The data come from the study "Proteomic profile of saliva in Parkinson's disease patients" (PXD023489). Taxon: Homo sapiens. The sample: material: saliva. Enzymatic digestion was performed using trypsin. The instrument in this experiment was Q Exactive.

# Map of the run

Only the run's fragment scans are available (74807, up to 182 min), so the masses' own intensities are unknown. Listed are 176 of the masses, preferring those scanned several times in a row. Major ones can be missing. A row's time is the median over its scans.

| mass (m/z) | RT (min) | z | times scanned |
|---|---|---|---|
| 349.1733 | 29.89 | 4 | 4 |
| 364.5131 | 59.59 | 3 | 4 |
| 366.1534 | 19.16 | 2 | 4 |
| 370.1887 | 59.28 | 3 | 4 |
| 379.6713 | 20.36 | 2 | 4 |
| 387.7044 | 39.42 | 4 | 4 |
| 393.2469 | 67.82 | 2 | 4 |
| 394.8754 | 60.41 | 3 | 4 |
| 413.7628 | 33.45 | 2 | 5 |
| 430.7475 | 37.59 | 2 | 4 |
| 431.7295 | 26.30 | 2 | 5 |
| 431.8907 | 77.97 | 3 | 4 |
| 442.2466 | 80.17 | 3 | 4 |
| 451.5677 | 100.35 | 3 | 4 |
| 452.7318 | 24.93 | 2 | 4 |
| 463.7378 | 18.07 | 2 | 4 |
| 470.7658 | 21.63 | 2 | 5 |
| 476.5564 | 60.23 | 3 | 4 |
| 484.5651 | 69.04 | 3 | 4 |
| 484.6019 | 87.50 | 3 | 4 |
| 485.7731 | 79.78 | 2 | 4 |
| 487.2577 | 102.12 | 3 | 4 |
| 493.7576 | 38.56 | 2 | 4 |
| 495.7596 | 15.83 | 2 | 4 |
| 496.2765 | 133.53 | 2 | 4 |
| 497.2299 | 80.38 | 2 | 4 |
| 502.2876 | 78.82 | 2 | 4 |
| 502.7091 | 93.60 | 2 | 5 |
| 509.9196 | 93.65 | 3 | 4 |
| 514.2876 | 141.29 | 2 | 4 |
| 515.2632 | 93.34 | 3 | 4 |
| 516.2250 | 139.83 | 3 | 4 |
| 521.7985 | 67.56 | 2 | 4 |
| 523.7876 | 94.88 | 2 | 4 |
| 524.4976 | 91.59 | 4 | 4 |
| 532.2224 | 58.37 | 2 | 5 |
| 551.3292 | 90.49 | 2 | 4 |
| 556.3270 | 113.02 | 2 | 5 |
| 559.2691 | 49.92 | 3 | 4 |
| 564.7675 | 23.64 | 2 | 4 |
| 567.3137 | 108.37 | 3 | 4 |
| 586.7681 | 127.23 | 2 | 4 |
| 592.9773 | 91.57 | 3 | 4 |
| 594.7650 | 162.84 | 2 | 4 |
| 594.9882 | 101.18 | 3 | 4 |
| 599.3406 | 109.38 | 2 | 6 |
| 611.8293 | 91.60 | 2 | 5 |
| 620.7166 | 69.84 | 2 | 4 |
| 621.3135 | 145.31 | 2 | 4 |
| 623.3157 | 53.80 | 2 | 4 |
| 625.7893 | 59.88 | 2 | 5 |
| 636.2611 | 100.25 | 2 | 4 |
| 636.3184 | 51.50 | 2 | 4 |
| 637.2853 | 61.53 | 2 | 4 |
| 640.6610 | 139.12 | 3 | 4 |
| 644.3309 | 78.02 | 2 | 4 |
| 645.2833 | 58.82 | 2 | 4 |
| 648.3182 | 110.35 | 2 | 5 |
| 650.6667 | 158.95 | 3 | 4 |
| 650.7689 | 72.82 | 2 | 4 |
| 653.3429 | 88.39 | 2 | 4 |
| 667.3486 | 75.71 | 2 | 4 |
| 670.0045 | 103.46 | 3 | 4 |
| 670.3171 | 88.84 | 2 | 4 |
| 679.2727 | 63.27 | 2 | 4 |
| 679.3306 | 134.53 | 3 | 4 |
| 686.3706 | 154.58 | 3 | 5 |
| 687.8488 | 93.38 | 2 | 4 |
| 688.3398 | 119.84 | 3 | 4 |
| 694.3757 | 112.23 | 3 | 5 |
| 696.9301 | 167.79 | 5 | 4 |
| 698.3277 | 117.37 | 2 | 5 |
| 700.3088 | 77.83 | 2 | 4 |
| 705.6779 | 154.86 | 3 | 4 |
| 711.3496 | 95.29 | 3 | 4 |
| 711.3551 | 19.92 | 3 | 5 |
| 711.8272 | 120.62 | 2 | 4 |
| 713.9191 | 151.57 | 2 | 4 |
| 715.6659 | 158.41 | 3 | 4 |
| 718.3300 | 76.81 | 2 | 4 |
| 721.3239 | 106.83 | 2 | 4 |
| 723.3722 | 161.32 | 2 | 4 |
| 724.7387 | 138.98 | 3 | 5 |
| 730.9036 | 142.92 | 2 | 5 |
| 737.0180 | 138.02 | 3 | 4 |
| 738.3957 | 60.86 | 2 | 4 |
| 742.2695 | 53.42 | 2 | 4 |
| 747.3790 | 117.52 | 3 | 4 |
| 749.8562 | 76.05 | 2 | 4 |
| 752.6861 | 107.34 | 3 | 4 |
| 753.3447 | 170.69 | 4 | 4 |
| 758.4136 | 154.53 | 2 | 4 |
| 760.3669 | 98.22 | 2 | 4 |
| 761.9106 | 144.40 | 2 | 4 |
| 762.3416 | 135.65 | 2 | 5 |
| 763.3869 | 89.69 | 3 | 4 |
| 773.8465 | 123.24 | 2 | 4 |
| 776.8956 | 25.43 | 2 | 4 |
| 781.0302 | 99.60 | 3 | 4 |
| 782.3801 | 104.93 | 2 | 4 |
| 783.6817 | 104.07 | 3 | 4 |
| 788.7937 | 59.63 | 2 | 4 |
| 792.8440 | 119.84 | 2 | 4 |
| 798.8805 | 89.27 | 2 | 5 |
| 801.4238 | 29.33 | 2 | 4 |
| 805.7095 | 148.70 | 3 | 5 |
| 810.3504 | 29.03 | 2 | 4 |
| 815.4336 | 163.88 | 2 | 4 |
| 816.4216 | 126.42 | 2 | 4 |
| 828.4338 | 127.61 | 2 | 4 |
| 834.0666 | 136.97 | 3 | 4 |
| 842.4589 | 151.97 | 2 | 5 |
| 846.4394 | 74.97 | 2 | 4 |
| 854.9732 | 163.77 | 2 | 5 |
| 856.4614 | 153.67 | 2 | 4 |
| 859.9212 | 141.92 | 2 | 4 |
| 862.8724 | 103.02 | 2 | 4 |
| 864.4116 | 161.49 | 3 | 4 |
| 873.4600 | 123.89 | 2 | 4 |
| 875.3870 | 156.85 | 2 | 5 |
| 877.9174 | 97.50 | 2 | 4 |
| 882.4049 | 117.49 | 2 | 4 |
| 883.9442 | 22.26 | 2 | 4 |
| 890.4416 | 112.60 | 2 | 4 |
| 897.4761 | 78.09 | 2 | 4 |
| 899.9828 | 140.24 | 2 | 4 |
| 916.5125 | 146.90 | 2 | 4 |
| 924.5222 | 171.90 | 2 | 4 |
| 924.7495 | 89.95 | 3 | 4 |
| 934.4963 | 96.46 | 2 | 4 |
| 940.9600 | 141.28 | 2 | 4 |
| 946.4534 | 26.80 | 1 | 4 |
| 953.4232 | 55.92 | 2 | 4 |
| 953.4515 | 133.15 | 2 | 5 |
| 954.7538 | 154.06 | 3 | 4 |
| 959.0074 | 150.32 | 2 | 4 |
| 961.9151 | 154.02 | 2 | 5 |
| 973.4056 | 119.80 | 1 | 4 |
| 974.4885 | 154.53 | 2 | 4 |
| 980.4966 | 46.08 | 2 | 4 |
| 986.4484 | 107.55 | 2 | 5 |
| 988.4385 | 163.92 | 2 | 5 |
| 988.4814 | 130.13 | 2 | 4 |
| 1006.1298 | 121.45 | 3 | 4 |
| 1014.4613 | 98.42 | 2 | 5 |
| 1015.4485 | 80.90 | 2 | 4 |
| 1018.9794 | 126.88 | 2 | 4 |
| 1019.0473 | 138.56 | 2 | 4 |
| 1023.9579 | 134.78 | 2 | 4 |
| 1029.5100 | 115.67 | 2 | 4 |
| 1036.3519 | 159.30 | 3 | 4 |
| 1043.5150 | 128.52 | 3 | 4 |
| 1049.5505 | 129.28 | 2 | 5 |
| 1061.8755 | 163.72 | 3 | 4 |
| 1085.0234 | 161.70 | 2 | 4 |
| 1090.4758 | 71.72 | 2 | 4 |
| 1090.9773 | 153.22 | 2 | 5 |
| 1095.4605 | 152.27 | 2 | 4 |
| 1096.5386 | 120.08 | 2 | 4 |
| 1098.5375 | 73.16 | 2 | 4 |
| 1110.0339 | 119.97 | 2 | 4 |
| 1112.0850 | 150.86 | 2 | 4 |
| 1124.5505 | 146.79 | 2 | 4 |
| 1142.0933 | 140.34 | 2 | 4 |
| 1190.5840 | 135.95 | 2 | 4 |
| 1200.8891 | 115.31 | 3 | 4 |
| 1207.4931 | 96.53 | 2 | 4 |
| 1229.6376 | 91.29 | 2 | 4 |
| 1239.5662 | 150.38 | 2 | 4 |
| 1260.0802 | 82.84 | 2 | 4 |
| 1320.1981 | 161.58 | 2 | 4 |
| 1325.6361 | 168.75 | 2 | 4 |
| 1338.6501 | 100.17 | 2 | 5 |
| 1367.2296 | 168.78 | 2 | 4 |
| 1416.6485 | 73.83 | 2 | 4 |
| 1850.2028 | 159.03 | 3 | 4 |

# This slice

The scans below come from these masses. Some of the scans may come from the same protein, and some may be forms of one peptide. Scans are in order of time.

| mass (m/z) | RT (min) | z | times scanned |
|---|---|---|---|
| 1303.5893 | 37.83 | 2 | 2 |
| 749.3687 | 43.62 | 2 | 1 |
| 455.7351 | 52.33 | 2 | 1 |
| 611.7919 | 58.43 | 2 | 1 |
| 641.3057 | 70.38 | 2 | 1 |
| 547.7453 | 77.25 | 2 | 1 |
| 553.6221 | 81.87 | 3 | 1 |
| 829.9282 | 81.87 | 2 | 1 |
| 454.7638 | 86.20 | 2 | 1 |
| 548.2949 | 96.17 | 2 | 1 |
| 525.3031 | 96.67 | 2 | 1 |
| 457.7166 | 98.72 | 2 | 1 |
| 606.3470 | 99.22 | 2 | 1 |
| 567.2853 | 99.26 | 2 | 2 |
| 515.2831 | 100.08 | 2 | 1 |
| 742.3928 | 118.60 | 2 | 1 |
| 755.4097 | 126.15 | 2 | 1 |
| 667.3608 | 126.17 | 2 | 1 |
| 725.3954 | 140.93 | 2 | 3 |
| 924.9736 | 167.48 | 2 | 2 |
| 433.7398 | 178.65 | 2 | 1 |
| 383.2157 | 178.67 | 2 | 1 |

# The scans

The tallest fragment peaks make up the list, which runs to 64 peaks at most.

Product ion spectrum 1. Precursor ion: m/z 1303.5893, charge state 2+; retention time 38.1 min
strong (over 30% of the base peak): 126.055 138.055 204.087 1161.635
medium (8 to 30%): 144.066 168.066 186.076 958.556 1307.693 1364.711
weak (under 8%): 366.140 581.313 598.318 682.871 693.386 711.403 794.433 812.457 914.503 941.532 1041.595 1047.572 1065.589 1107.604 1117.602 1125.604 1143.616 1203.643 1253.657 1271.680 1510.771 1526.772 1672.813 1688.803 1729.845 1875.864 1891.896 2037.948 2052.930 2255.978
Marked peaks: 598.32 is b6, 711.40 is b7 +I, 812.46 is b8 +T, 693.39 is b7-H2O, 794.43 is b8-H2O, 138.06 is HexNAc fragment oxonium, 144.07 is HexNAc fragment oxonium, 168.07 is HexNAc-2H2O oxonium, 186.08 is HexNAc-H2O oxonium, 204.09 is HexNAc oxonium, 366.14 is HexHexNAc oxonium, 581.31 is Y1 2+, 682.87 is Y2 2+, 958.56 is Y0, 1161.64 is Y1, 1307.69 is Y1+Fuc, 1364.71 is Y2, 1510.77 is Y2+Fuc, 1526.77 is Y3, 1688.80 is Y4
Ranked matches:
* TPLTAN[Glycan:HexNAc5Hex3Fuc1]ITK (confidence 0.90)
Protein: Immunoglobulin alpha-2 heavy chain (P0DOX2) (or a close relative)

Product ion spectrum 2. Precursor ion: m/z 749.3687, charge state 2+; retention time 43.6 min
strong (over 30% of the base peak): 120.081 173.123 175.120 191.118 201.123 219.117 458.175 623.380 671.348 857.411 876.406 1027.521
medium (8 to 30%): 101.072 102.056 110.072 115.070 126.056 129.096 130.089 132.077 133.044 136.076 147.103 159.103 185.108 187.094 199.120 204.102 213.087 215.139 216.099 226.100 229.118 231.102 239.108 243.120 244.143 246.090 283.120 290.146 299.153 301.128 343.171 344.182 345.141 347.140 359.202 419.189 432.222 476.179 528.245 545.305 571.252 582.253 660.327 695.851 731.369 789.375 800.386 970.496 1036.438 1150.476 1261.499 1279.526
Marked peaks: 175.12 is y1 +R, 359.20 is y3 +PS, 671.35 is y6 +PQS, 800.39 is y7 +E, 857.41 is y8 +G, 970.50 is y9 +I, 1027.52 is y10 +G, 229.12 is b2 +DL, 528.25 is b5 +NQG, 244.14 is y2-H2O, 201.12 is a2, 101.07 is Imm-Q, 102.06 is Imm-E
Ranked matches:
* DLNQGIGEPQSPSR (confidence 0.99)
Protein: EF-hand domain-containing protein D2 (EFHD2, Q96C19)

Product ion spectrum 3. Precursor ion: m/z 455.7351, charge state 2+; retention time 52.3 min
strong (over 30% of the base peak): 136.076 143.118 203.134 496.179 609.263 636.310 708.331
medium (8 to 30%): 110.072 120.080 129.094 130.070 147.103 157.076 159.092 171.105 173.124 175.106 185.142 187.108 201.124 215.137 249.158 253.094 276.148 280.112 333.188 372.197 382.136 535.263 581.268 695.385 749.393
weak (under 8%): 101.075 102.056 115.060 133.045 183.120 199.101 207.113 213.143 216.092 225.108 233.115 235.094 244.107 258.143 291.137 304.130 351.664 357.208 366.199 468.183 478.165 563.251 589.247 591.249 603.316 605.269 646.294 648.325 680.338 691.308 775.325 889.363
Marked peaks: 253.09 is b2 +DH, 382.14 is b3 +E, 496.18 is b4 +N, 609.26 is b5 +I, 708.33 is b6 +V, 478.17 is b4-H2O, 591.25 is b5-H2O, 691.31 is b6-NH3, 468.18 is a4, 581.27 is a5, 680.34 is a6, 102.06 is Imm-E, 110.07 is Imm-H
Ranked matches:
* DHENIVIA (confidence 0.95)
Protein: Protein disulfide-isomerase (P4HB, P07237)

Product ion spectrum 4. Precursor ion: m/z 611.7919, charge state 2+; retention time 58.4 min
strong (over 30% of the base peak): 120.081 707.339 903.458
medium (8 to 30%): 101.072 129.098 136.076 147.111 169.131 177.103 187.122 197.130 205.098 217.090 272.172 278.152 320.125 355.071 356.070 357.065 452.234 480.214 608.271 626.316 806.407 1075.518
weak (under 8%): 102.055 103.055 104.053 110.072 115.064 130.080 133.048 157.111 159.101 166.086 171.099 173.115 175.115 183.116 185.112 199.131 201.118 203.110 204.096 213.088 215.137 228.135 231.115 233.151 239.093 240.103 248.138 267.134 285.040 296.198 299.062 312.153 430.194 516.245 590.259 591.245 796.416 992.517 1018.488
Marked peaks: 147.11 is y1 +K, 278.15 is y2 +M, 480.21 is y4 +SD, 608.27 is y5 +Q, 707.34 is y6 +V, 806.41 is y7 +V, 903.46 is y8 +P, 452.23 is y8 2+, 1018.49 is y9 +D, 1075.52 is y10 +G, 205.10 is b2 +FG, 320.13 is b3 +D, 516.25 is b5 +PV, 590.26 is y5-H2O, 591.25 is y5-NH3, 177.10 is a2, 197.13 is internal PV, 213.09 is internal DP, 228.14 is internal VQ, 296.20 is internal PVV, 312.15 is internal DPV, 430.19 is internal VQSD, 626.32 is internal PVVQSD, 101.07 is Imm-Q, 104.05 is Imm-M, 120.08 is Imm-F
Ranked matches:
* FGDPVVQSDMK (confidence 0.99)
Protein: Heat shock 70 kDa protein 1A (HSPA1A, P0DMV8)

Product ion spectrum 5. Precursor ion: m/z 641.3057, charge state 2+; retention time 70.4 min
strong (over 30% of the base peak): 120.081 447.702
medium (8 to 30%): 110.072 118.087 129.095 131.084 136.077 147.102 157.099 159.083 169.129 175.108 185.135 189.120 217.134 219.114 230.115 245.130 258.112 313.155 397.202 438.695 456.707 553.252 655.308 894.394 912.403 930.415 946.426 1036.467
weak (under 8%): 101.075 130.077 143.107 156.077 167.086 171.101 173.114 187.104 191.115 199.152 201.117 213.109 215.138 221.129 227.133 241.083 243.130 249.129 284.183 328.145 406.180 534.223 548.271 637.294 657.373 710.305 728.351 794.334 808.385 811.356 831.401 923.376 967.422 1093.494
Marked peaks: 118.09 is y1 +V, 189.12 is y2 +A, 258.11 is b2 +QE, 930.42 is b9, 1093.49 is b10 +Y, 241.08 is b2-NH3, 710.31 is b7-H2O, 811.36 is b8-H2O, 912.40 is b9-H2O, 230.12 is a2, 136.08 is Imm-Y
Ranked matches:
* QEPSQGTTTYAV (confidence 0.45)
Protein: Immunoglobulin alpha-2 heavy chain (P0DOX2) (or a close relative), if the peptide is right

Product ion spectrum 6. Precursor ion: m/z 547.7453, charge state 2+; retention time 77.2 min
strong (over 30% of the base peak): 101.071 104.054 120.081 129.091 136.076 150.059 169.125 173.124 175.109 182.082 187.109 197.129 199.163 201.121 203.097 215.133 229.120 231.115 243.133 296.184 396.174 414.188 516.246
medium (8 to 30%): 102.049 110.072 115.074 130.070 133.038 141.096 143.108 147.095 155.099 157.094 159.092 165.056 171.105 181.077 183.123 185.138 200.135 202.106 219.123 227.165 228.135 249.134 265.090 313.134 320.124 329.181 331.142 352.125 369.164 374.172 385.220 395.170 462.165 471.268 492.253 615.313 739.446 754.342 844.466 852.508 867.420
Against scan 4, this peptide measures about 128.09 Da lighter. Recurring here: scan 4's b3 and b5. Moved by the same mass: scan 4's y2 to 150.06 (y1 here).
Marked peaks: 150.06 is y1 +M, 320.12 is b3 +FGD, 516.25 is b5 +PV, 615.31 is b6 +V, 462.17 is y4-H2O, 101.07 is Imm-Q, 104.05 is Imm-M, 120.08 is Imm-F
Ranked matches:
* FGDPVVQSDM (confidence 0.85)
Protein: Heat shock 70 kDa protein 1A (HSPA1A, P0DMV8)

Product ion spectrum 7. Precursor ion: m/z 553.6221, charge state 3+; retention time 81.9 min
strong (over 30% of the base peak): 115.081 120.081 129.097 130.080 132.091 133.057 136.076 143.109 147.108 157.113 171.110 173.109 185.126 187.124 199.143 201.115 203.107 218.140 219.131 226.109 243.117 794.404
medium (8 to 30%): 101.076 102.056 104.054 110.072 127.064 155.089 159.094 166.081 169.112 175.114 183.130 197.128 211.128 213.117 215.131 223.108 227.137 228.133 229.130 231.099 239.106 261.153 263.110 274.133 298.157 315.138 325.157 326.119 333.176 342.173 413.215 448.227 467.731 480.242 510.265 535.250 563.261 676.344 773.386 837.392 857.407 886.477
Marked peaks: 333.18 is y3 +DAK, 480.24 is y4 +F, 794.40 is y7 +NTV, 510.27 is y9 2+ +PQ, 342.17 is b3 +NQV, 413.22 is b4 +A, 325.16 is b3-NH3, 120.08 is Imm-F
Ranked matches:
* NQVALNPQNTVFDAK (confidence 0.90)
Protein: Heat shock 70 kDa protein 1A (HSPA1A, P0DMV8)

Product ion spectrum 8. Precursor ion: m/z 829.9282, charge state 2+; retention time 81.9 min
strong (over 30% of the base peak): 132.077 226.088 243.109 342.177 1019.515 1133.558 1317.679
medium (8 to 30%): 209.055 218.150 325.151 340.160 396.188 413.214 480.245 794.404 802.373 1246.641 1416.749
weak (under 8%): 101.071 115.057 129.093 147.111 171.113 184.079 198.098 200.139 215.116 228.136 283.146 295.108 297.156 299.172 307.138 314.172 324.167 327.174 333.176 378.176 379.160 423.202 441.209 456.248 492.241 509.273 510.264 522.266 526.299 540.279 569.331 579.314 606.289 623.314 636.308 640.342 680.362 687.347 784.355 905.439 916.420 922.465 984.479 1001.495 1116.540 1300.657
The same neutral mass as scan 7, in a different charge state and at about the same time. The peaks in common include scan 7's b3, b4, y3, y4, y7 and y9 2+.
Marked peaks: 147.11 is y1 +K, 218.15 is y2 +A, 333.18 is y3 +D, 480.25 is y4 +F, 579.31 is y5 +V, 680.36 is y6 +T, 794.40 is y7 +N, 922.47 is y8 +Q, 1019.52 is y9 +P, 510.26 is y9 2+, 1133.56 is y10 +N, 1246.64 is y11 +L, 1317.68 is y12 +A, 1416.75 is y13 +V, 243.11 is b2 +NQ, 342.18 is b3 +V, 413.21 is b4 +A, 526.30 is b5 +L, 640.34 is b6 +N, 200.14 is y2-H2O, 905.44 is y8-NH3, 1116.54 is y10-NH3, 1300.66 is y12-NH3, 324.17 is b3-H2O, 325.15 is b3-NH3, 396.19 is b4-NH3, 509.27 is b5-NH3, 623.31 is b6-NH3, 215.12 is a2, 171.11 is internal VA, 228.14 is internal QV, 299.17 is internal QVA, 340.16 is internal NPQ, 441.21 is internal PQNT, 540.28 is internal PQNTV, 687.35 is internal PQNTVF, 101.07 is Imm-Q
Ranked matches:
* NQVALNPQNTVFDAK (confidence 0.99)
Protein: Heat shock 70 kDa protein 1A (HSPA1A, P0DMV8)

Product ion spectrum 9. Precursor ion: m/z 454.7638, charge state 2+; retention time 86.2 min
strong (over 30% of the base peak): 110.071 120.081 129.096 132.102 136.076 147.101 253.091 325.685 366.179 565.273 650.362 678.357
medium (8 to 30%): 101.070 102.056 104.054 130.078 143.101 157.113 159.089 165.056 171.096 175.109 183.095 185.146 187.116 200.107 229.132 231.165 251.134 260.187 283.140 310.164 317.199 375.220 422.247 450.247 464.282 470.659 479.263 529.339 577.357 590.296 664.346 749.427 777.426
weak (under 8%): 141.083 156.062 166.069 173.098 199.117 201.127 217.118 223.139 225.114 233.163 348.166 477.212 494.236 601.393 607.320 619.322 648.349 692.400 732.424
Marked peaks: 132.10 is y1 +L, 450.25 is b4, 565.27 is b5 +D, 283.14 is b5 2+, 678.36 is b6 +L, 777.43 is b7 +V, 650.36 is a6, 749.43 is a7, 366.18 is internal IHD, 479.26 is internal IHDL, 494.24 is internal QIHD, 101.07 is Imm-Q, 110.07 is Imm-H
Ranked matches:
* AQIHDLVL (confidence 0.95)
Protein: Heat shock 70 kDa protein 1A (HSPA1A, P0DMV8)

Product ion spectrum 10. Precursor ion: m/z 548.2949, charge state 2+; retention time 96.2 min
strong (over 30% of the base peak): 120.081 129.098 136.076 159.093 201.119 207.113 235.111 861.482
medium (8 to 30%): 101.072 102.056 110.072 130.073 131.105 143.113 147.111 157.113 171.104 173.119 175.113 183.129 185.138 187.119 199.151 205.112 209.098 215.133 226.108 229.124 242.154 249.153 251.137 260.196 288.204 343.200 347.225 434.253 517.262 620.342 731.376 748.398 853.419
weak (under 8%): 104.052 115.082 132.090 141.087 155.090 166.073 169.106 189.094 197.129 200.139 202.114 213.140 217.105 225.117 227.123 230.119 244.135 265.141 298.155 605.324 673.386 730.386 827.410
Marked peaks: 147.11 is y1 +K, 260.20 is y2 +L, 347.23 is y3 +S, 434.25 is y4 +S, 620.34 is y5 +W, 748.40 is y6 +Q, 861.48 is y7 +L, 235.11 is b2 +AY, 730.39 is y6-H2O, 731.38 is y6-NH3, 207.11 is a2, 101.07 is Imm-Q, 136.08 is Imm-Y, 159.09 is Imm-W
Ranked matches:
* AYLQWSSLK (confidence 0.99)
Protein: Immunoglobulin heavy variable 5-10-1 (IGHV5-10-1, A0A0J9YXX1) (or a close relative)

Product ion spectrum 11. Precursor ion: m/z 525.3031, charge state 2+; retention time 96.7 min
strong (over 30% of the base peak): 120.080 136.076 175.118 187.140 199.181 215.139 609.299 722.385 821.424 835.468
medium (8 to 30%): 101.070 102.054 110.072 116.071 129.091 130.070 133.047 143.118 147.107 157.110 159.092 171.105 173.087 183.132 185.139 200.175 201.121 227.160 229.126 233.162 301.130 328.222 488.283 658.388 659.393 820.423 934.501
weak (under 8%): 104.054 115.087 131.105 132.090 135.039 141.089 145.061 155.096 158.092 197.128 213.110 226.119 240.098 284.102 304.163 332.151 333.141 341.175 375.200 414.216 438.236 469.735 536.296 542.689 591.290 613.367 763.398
Marked peaks: 175.12 is y1 +R, 304.16 is y2 +E, 609.30 is y5 +GTF, 722.39 is y6 +I, 835.47 is y7 +I, 215.14 is b2 +TL, 328.22 is b3 +I, 157.11 is y1-H2O, 158.09 is y1-NH3, 591.29 is y5-H2O, 197.13 is b2-H2O, 102.05 is Imm-E, 120.08 is Imm-F
Ranked matches:
* TLIIGTFER (confidence 0.99)
Protein: Vacuolar protein sorting-associated protein 35 (VPS35, Q96QK1)

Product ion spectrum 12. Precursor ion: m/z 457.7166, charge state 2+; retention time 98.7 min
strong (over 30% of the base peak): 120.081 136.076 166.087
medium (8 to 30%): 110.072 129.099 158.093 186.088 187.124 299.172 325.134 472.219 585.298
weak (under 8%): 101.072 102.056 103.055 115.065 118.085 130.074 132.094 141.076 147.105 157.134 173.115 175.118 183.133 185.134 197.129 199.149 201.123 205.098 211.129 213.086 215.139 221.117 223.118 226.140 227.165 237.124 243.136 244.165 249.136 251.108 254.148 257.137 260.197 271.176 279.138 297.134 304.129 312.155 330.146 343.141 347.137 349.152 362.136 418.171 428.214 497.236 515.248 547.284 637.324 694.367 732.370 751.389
Marked peaks: 166.09 is y1 +F, 237.12 is y2 +A, 186.09 is b2 +NA, 299.17 is b3 +L, 428.21 is b4 +E, 515.25 is b5 +S, 497.24 is b5-H2O, 158.09 is a2, 271.18 is a3, 215.14 is internal LE-CO, 243.14 is internal LE, 102.06 is Imm-E, 120.08 is Imm-F, 136.08 is Imm-Y
Ranked matches:
* NALESYAF (confidence 0.98)
Protein: Heat shock 70 kDa protein 1A (HSPA1A, P0DMV8) (or a close relative)

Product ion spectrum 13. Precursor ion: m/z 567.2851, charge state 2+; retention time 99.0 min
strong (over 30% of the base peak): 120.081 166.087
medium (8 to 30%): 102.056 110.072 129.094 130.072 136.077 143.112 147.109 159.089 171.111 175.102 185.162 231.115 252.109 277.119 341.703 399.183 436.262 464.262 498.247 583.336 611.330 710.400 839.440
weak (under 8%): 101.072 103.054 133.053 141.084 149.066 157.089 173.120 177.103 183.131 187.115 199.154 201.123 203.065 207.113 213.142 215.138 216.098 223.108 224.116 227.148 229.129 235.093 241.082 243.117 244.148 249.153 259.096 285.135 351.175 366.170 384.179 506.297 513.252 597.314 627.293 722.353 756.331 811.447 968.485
Marked peaks: 166.09 is y1 +F, 464.26 is b4, 611.33 is b5 +F, 710.40 is b6 +V, 839.44 is b7 +E, 968.49 is b8 +E, 277.12 is y2-H2O, 583.34 is a5, 811.45 is a7, 224.12 is internal NH-CO, 252.11 is internal NH, 285.14 is internal HF, 351.18 is internal VNH, 498.25 is internal VNHF, 102.06 is Imm-E, 110.07 is Imm-H, 120.08 is Imm-F
Ranked matches:
* LVNHFVEEF (confidence 0.98)
Protein: Heat shock 70 kDa protein 1A (HSPA1A, P0DMV8)

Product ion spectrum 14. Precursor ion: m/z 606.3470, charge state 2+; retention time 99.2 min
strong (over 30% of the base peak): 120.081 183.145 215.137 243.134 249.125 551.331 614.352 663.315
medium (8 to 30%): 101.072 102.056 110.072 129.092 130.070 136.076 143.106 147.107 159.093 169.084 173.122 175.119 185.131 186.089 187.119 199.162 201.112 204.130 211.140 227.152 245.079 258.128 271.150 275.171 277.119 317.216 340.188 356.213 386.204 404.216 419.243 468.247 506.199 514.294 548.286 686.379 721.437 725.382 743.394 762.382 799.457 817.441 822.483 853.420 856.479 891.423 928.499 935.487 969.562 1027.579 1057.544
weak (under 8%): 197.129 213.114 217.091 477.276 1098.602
Marked peaks: 275.17 is y2 +QK, 404.22 is y3 +E, 614.35 is y5 +PI, 743.39 is y6 +E, 856.48 is y7 +L, 969.56 is y8 +L, 1098.60 is y9 +E, 243.13 is b2 +LE, 386.20 is y3-H2O, 725.38 is y6-H2O, 215.14 is a2, 340.19 is internal LEP, 468.25 is internal PIEQ, 101.07 is Imm-Q, 102.06 is Imm-E
Ranked matches:
* LELLEPIEQK (confidence 0.99)
Protein: Rab GDP dissociation inhibitor beta (GDI2, P50395)

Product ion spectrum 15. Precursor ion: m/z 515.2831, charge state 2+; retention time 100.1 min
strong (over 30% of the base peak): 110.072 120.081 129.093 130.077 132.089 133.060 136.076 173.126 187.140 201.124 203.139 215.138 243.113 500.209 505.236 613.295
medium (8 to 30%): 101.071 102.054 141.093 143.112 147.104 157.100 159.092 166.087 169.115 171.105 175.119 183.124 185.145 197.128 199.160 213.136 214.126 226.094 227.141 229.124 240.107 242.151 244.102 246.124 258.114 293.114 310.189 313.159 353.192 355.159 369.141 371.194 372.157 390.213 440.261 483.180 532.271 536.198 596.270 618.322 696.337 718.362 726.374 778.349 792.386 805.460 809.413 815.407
Marked peaks: 203.14 is y2 +LA, 243.11 is b2 +NQ, 372.16 is b3 +E, 500.21 is b4 +Q, 613.30 is b5 +L, 726.37 is b6 +L, 483.18 is b4-NH3, 596.27 is b5-NH3, 809.41 is b7-H2O, 371.19 is internal EQL, 101.07 is Imm-Q, 102.05 is Imm-E
Ranked matches:
* NQEQLLTLA (confidence 0.99)
Protein: Heme-binding protein 2 (HEBP2, Q9Y5Z4)

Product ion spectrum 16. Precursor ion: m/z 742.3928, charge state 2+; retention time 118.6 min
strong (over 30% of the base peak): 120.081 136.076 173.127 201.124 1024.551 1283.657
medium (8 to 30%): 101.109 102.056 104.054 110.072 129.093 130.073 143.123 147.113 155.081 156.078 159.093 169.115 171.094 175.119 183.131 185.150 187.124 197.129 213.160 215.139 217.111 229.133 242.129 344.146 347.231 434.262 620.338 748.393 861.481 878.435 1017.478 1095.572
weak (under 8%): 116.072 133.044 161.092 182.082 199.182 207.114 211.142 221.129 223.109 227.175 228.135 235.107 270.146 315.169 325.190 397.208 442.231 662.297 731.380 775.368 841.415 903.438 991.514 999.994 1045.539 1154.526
Compared with scan 10, this peptide measures about 388.20 Da heavier. Recurring here: that scan's y1, y3, y4, y5, y6 and y7.
Marked peaks: 147.11 is y1 +K, 347.23 is y3 +SL, 434.26 is y4 +S, 620.34 is y5 +W, 748.39 is y6 +Q, 861.48 is y7 +L, 1024.55 is y8 +Y, 1095.57 is y9 +A, 1283.66 is y11 +ST, 201.12 is b2 +SI, 731.38 is y6-NH3, 270.15 is b3-H2O, 442.23 is b5-H2O, 173.13 is a2, 207.11 is internal AY-CO, 235.11 is internal AY, 101.11 is Imm-K, 136.08 is Imm-Y, 159.09 is Imm-W
Ranked matches:
* SISTAYLQWSSLK (confidence 0.99)
Protein: Immunoglobulin heavy variable 5-10-1 (IGHV5-10-1, A0A0J9YXX1) (or a close relative)

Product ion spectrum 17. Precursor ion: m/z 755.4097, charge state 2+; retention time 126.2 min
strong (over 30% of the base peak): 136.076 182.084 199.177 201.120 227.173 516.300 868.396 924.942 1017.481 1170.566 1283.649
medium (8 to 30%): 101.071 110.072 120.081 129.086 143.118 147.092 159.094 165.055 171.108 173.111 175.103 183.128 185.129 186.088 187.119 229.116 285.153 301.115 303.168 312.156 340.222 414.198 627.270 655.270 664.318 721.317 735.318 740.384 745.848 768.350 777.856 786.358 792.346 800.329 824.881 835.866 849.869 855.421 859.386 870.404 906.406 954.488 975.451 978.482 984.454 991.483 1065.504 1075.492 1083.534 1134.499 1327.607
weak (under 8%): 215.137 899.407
Marked peaks: 516.30 is y5, 740.38 is y7 +SH, 855.42 is y8 +D, 954.49 is y9 +V, 1083.53 is y10 +E, 1170.57 is y11 +S, 1283.65 is y12 +L, 227.17 is b2 +LL, 201.12 is y2-H2O, 1065.50 is y10-H2O, 199.18 is a2, 110.07 is Imm-H
Ranked matches:
* LLLSEVDSHPLSSL (confidence 0.99)
Protein: Pantetheine hydrolase VNN2 (VNN2, O95498)

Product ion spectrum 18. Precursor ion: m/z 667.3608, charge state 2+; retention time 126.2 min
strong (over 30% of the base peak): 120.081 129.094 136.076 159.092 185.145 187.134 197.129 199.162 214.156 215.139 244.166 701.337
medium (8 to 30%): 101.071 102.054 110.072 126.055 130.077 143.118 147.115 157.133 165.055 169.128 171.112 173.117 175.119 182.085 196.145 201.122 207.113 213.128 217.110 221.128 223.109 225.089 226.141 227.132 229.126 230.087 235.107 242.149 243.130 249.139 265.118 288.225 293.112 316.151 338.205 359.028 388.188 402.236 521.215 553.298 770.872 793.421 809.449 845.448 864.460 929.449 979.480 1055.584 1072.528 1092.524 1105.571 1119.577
Marked peaks: 147.12 is y1 +K, 244.17 is y2 +P, 793.42 is y6, 864.46 is y7 +A, 979.48 is y8 +D, 242.15 is b2 +QL, 338.21 is b3-NH3, 1072.53 is b9-H2O, 101.07 is a1, 214.16 is a2, 136.08 is Imm-Y, 159.09 is Imm-W
Ranked matches:
* QLLDASWYLPK (confidence 0.75)
Protein: 3-mercaptopyruvate sulfurtransferase (MPST, P25325), if the peptide is right

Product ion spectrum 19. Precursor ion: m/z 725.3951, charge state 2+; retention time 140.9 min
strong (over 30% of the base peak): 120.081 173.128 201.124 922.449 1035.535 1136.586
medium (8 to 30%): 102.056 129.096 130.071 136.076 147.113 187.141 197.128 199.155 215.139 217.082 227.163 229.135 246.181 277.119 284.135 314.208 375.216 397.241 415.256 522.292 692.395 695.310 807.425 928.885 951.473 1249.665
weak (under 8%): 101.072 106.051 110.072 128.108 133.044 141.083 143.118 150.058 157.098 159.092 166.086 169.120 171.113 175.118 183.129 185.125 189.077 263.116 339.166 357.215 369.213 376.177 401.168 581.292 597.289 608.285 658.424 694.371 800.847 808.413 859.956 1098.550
Marked peaks: 147.11 is y1 +K, 246.18 is y2 +V, 522.29 is y4 +FE, 692.40 is y6 +GI, 807.43 is y7 +D, 922.45 is y8 +D, 1035.54 is y9 +I, 1136.59 is y10 +T, 1249.67 is y11 +L, 201.12 is b2 +SI, 314.21 is b3 +L, 415.26 is b4 +T, 357.22 is y3-H2O, 397.24 is b4-H2O, 173.13 is a2, 143.12 is internal GI-CO, 171.11 is internal GI, 197.13 is internal LT-H2O, 215.14 is internal LT, 277.12 is internal FE, 401.17 is internal IDDG, 102.06 is Imm-E, 120.08 is Imm-F
Ranked matches:
* SILTIDDGIFEVK (confidence 0.99)
Protein: Heat shock 70 kDa protein 1A (HSPA1A, P0DMV8) (or a close relative)

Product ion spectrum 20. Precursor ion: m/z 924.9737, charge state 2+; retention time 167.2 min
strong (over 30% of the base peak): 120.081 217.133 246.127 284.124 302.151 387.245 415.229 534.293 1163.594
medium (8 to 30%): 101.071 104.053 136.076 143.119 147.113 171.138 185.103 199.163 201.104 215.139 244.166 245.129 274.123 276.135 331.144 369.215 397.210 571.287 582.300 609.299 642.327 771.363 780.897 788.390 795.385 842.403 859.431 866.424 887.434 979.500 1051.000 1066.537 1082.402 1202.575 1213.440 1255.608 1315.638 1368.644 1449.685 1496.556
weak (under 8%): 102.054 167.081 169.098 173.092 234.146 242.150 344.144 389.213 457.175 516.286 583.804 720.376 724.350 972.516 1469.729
Marked peaks: 534.29 is y5, 276.14 is b2 +QF, 389.21 is b3 +L, 788.39 is b7, 859.43 is b8 +A, 972.52 is b9 +I, 1202.58 is b11 +DD, 1315.64 is b12 +I, 102.05 is y1-H2O, 215.14 is y2-H2O, 516.29 is y5-H2O, 571.29 is b5-NH3, 642.33 is b6-NH3, 771.36 is b7-NH3, 842.40 is b8-NH3, 101.07 is a1, 302.15 is internal PFG, 344.14 is internal IDD, 120.08 is Imm-F
Ranked matches:
* QFLQAAEAIDDIPFGIT (confidence 0.90)
Protein: Protein disulfide-isomerase (P4HB, P07237)

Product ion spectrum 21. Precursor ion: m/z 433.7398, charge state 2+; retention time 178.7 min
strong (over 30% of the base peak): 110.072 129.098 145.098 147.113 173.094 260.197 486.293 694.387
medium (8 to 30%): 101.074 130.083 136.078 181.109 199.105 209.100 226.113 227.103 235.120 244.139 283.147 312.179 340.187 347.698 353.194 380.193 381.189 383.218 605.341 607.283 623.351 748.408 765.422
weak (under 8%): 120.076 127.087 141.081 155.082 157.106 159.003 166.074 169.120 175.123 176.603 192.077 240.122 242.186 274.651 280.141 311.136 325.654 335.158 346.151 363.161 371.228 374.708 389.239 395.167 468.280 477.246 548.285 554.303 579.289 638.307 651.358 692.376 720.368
Marked peaks: 147.11 is y1 +K, 260.20 is y2 +L, 389.24 is y3 +E, 486.29 is y4 +P, 623.35 is y5 +H, 312.18 is y5 2+, 694.39 is y6 +A, 347.70 is y6 2+, 765.42 is y7 +A, 383.22 is y7 2+, 173.09 is b2 +TA, 381.19 is b4 +AH, 607.28 is b6 +PE, 720.37 is b7 +L, 242.19 is y2-H2O, 371.23 is y3-H2O, 468.28 is y4-H2O, 605.34 is y5-H2O, 155.08 is b2-H2O, 145.10 is a2, 353.19 is a4, 579.29 is a6, 692.38 is a7, 227.10 is internal PE, 235.12 is internal HP, 280.14 is internal AAH, 340.19 is internal PEL, 477.25 is internal HPEL, 110.07 is Imm-H
Ranked matches:
* TAAHPELK (confidence 0.99)
Protein: Immunoglobulin alpha-2 heavy chain (P0DOX2) (or a close relative)

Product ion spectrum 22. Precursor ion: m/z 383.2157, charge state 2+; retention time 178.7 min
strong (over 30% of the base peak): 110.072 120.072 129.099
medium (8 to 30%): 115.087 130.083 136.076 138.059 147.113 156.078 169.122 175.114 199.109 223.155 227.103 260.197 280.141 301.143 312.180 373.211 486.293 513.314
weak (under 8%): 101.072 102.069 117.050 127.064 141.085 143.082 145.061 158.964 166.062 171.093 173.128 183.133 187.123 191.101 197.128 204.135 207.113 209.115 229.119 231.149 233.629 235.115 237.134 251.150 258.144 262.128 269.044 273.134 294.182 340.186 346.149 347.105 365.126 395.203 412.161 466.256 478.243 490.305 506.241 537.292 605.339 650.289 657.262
Against scan 21, the neutral mass is about 101.05 Da lighter. Shared peaks include that scan's y1, y2, y4 and y5 2+. Moved by the same mass: scan 21's b4 to 280.14 (b3 here), b6 to 506.24 (b5 here).
Marked peaks: 147.11 is y1 +K, 260.20 is y2 +L, 486.29 is y4 +PE, 312.18 is y5 2+ +H, 143.08 is b2 +AA, 280.14 is b3 +H, 506.24 is b5 +PE, 605.34 is y5-H2O, 262.13 is b3-H2O, 115.09 is a2, 478.24 is a5, 340.19 is internal PEL, 110.07 is Imm-H
Ranked matches:
* AAHPELK (confidence 0.85)
Protein: Immunoglobulin alpha-2 heavy chain (P0DOX2) (or a close relative)

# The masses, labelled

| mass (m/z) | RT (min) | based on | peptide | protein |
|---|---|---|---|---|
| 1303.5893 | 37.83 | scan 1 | TPLTAN[Glycan:HexNAc5Hex3Fuc1]ITK | Immunoglobulin alpha-2 heavy chain (P0DOX2) (or a close relative) |
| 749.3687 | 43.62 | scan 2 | DLNQGIGEPQSPSR | EFHD2 |
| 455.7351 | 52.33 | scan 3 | DHENIVIA | P4HB |
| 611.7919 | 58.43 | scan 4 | FGDPVVQSDMK | HSPA1A |
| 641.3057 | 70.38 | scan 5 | QEPSQGTTTYAV (only a guess) | Immunoglobulin alpha-2 heavy chain (P0DOX2) (or a close relative), if the peptide is right |
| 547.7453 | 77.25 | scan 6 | FGDPVVQSDM | HSPA1A |
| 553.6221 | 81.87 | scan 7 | NQVALNPQNTVFDAK | HSPA1A |
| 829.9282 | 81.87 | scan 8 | NQVALNPQNTVFDAK | HSPA1A |
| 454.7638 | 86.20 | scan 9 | AQIHDLVL | HSPA1A |
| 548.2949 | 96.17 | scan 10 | AYLQWSSLK | IGHV5-10-1 (or a close relative) |
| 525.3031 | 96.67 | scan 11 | TLIIGTFER | VPS35 |
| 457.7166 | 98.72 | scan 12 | NALESYAF | HSPA1A (or a close relative) |
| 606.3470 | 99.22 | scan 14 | LELLEPIEQK | GDI2 |
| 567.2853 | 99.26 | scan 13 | LVNHFVEEF | HSPA1A |
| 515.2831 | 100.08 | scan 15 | NQEQLLTLA | HEBP2 |
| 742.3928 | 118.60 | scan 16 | SISTAYLQWSSLK | IGHV5-10-1 (or a close relative) |
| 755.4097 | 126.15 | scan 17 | LLLSEVDSHPLSSL | VNN2 |
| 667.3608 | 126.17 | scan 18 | QLLDASWYLPK (uncertain) | MPST, if the peptide is right |
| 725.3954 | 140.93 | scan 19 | SILTIDDGIFEVK | HSPA1A (or a close relative) |
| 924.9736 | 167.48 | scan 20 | QFLQAAEAIDDIPFGIT | P4HB |
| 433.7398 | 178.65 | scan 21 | TAAHPELK | Immunoglobulin alpha-2 heavy chain (P0DOX2) (or a close relative) |
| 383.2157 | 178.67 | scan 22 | AAHPELK | Immunoglobulin alpha-2 heavy chain (P0DOX2) (or a close relative) |

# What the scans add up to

- Scans 1, 21 and 22: 3 peptides of Immunoglobulin alpha-2 heavy chain (P0DOX2). These scans cover residues 307-323 of its 455 residues. Each could also come from a close relative. Scan 5 may belong here too.
- Scans 3 and 20: 2 peptides of Protein disulfide-isomerase (P4HB, P07237). These scans cover residues 171-187 and 416-423 of its 508 residues.
- Scans 4, 6, 7, 8, 9, 12, 13 and 19: 7 peptides of Heat shock 70 kDa protein 1A (HSPA1A, P0DMV8). These scans cover residues 57-71, 78-88, 208-220, 237-245, 329-336 and 540-547 of its 641 residues. 2 of the peptides could also come from a close relative.
- Scans 10 and 16: 2 peptides of Immunoglobulin heavy variable 5-10-1 (IGHV5-10-1, A0A0J9YXX1). These scans cover residues 94-106 of its 117 residues. Each could also come from a close relative.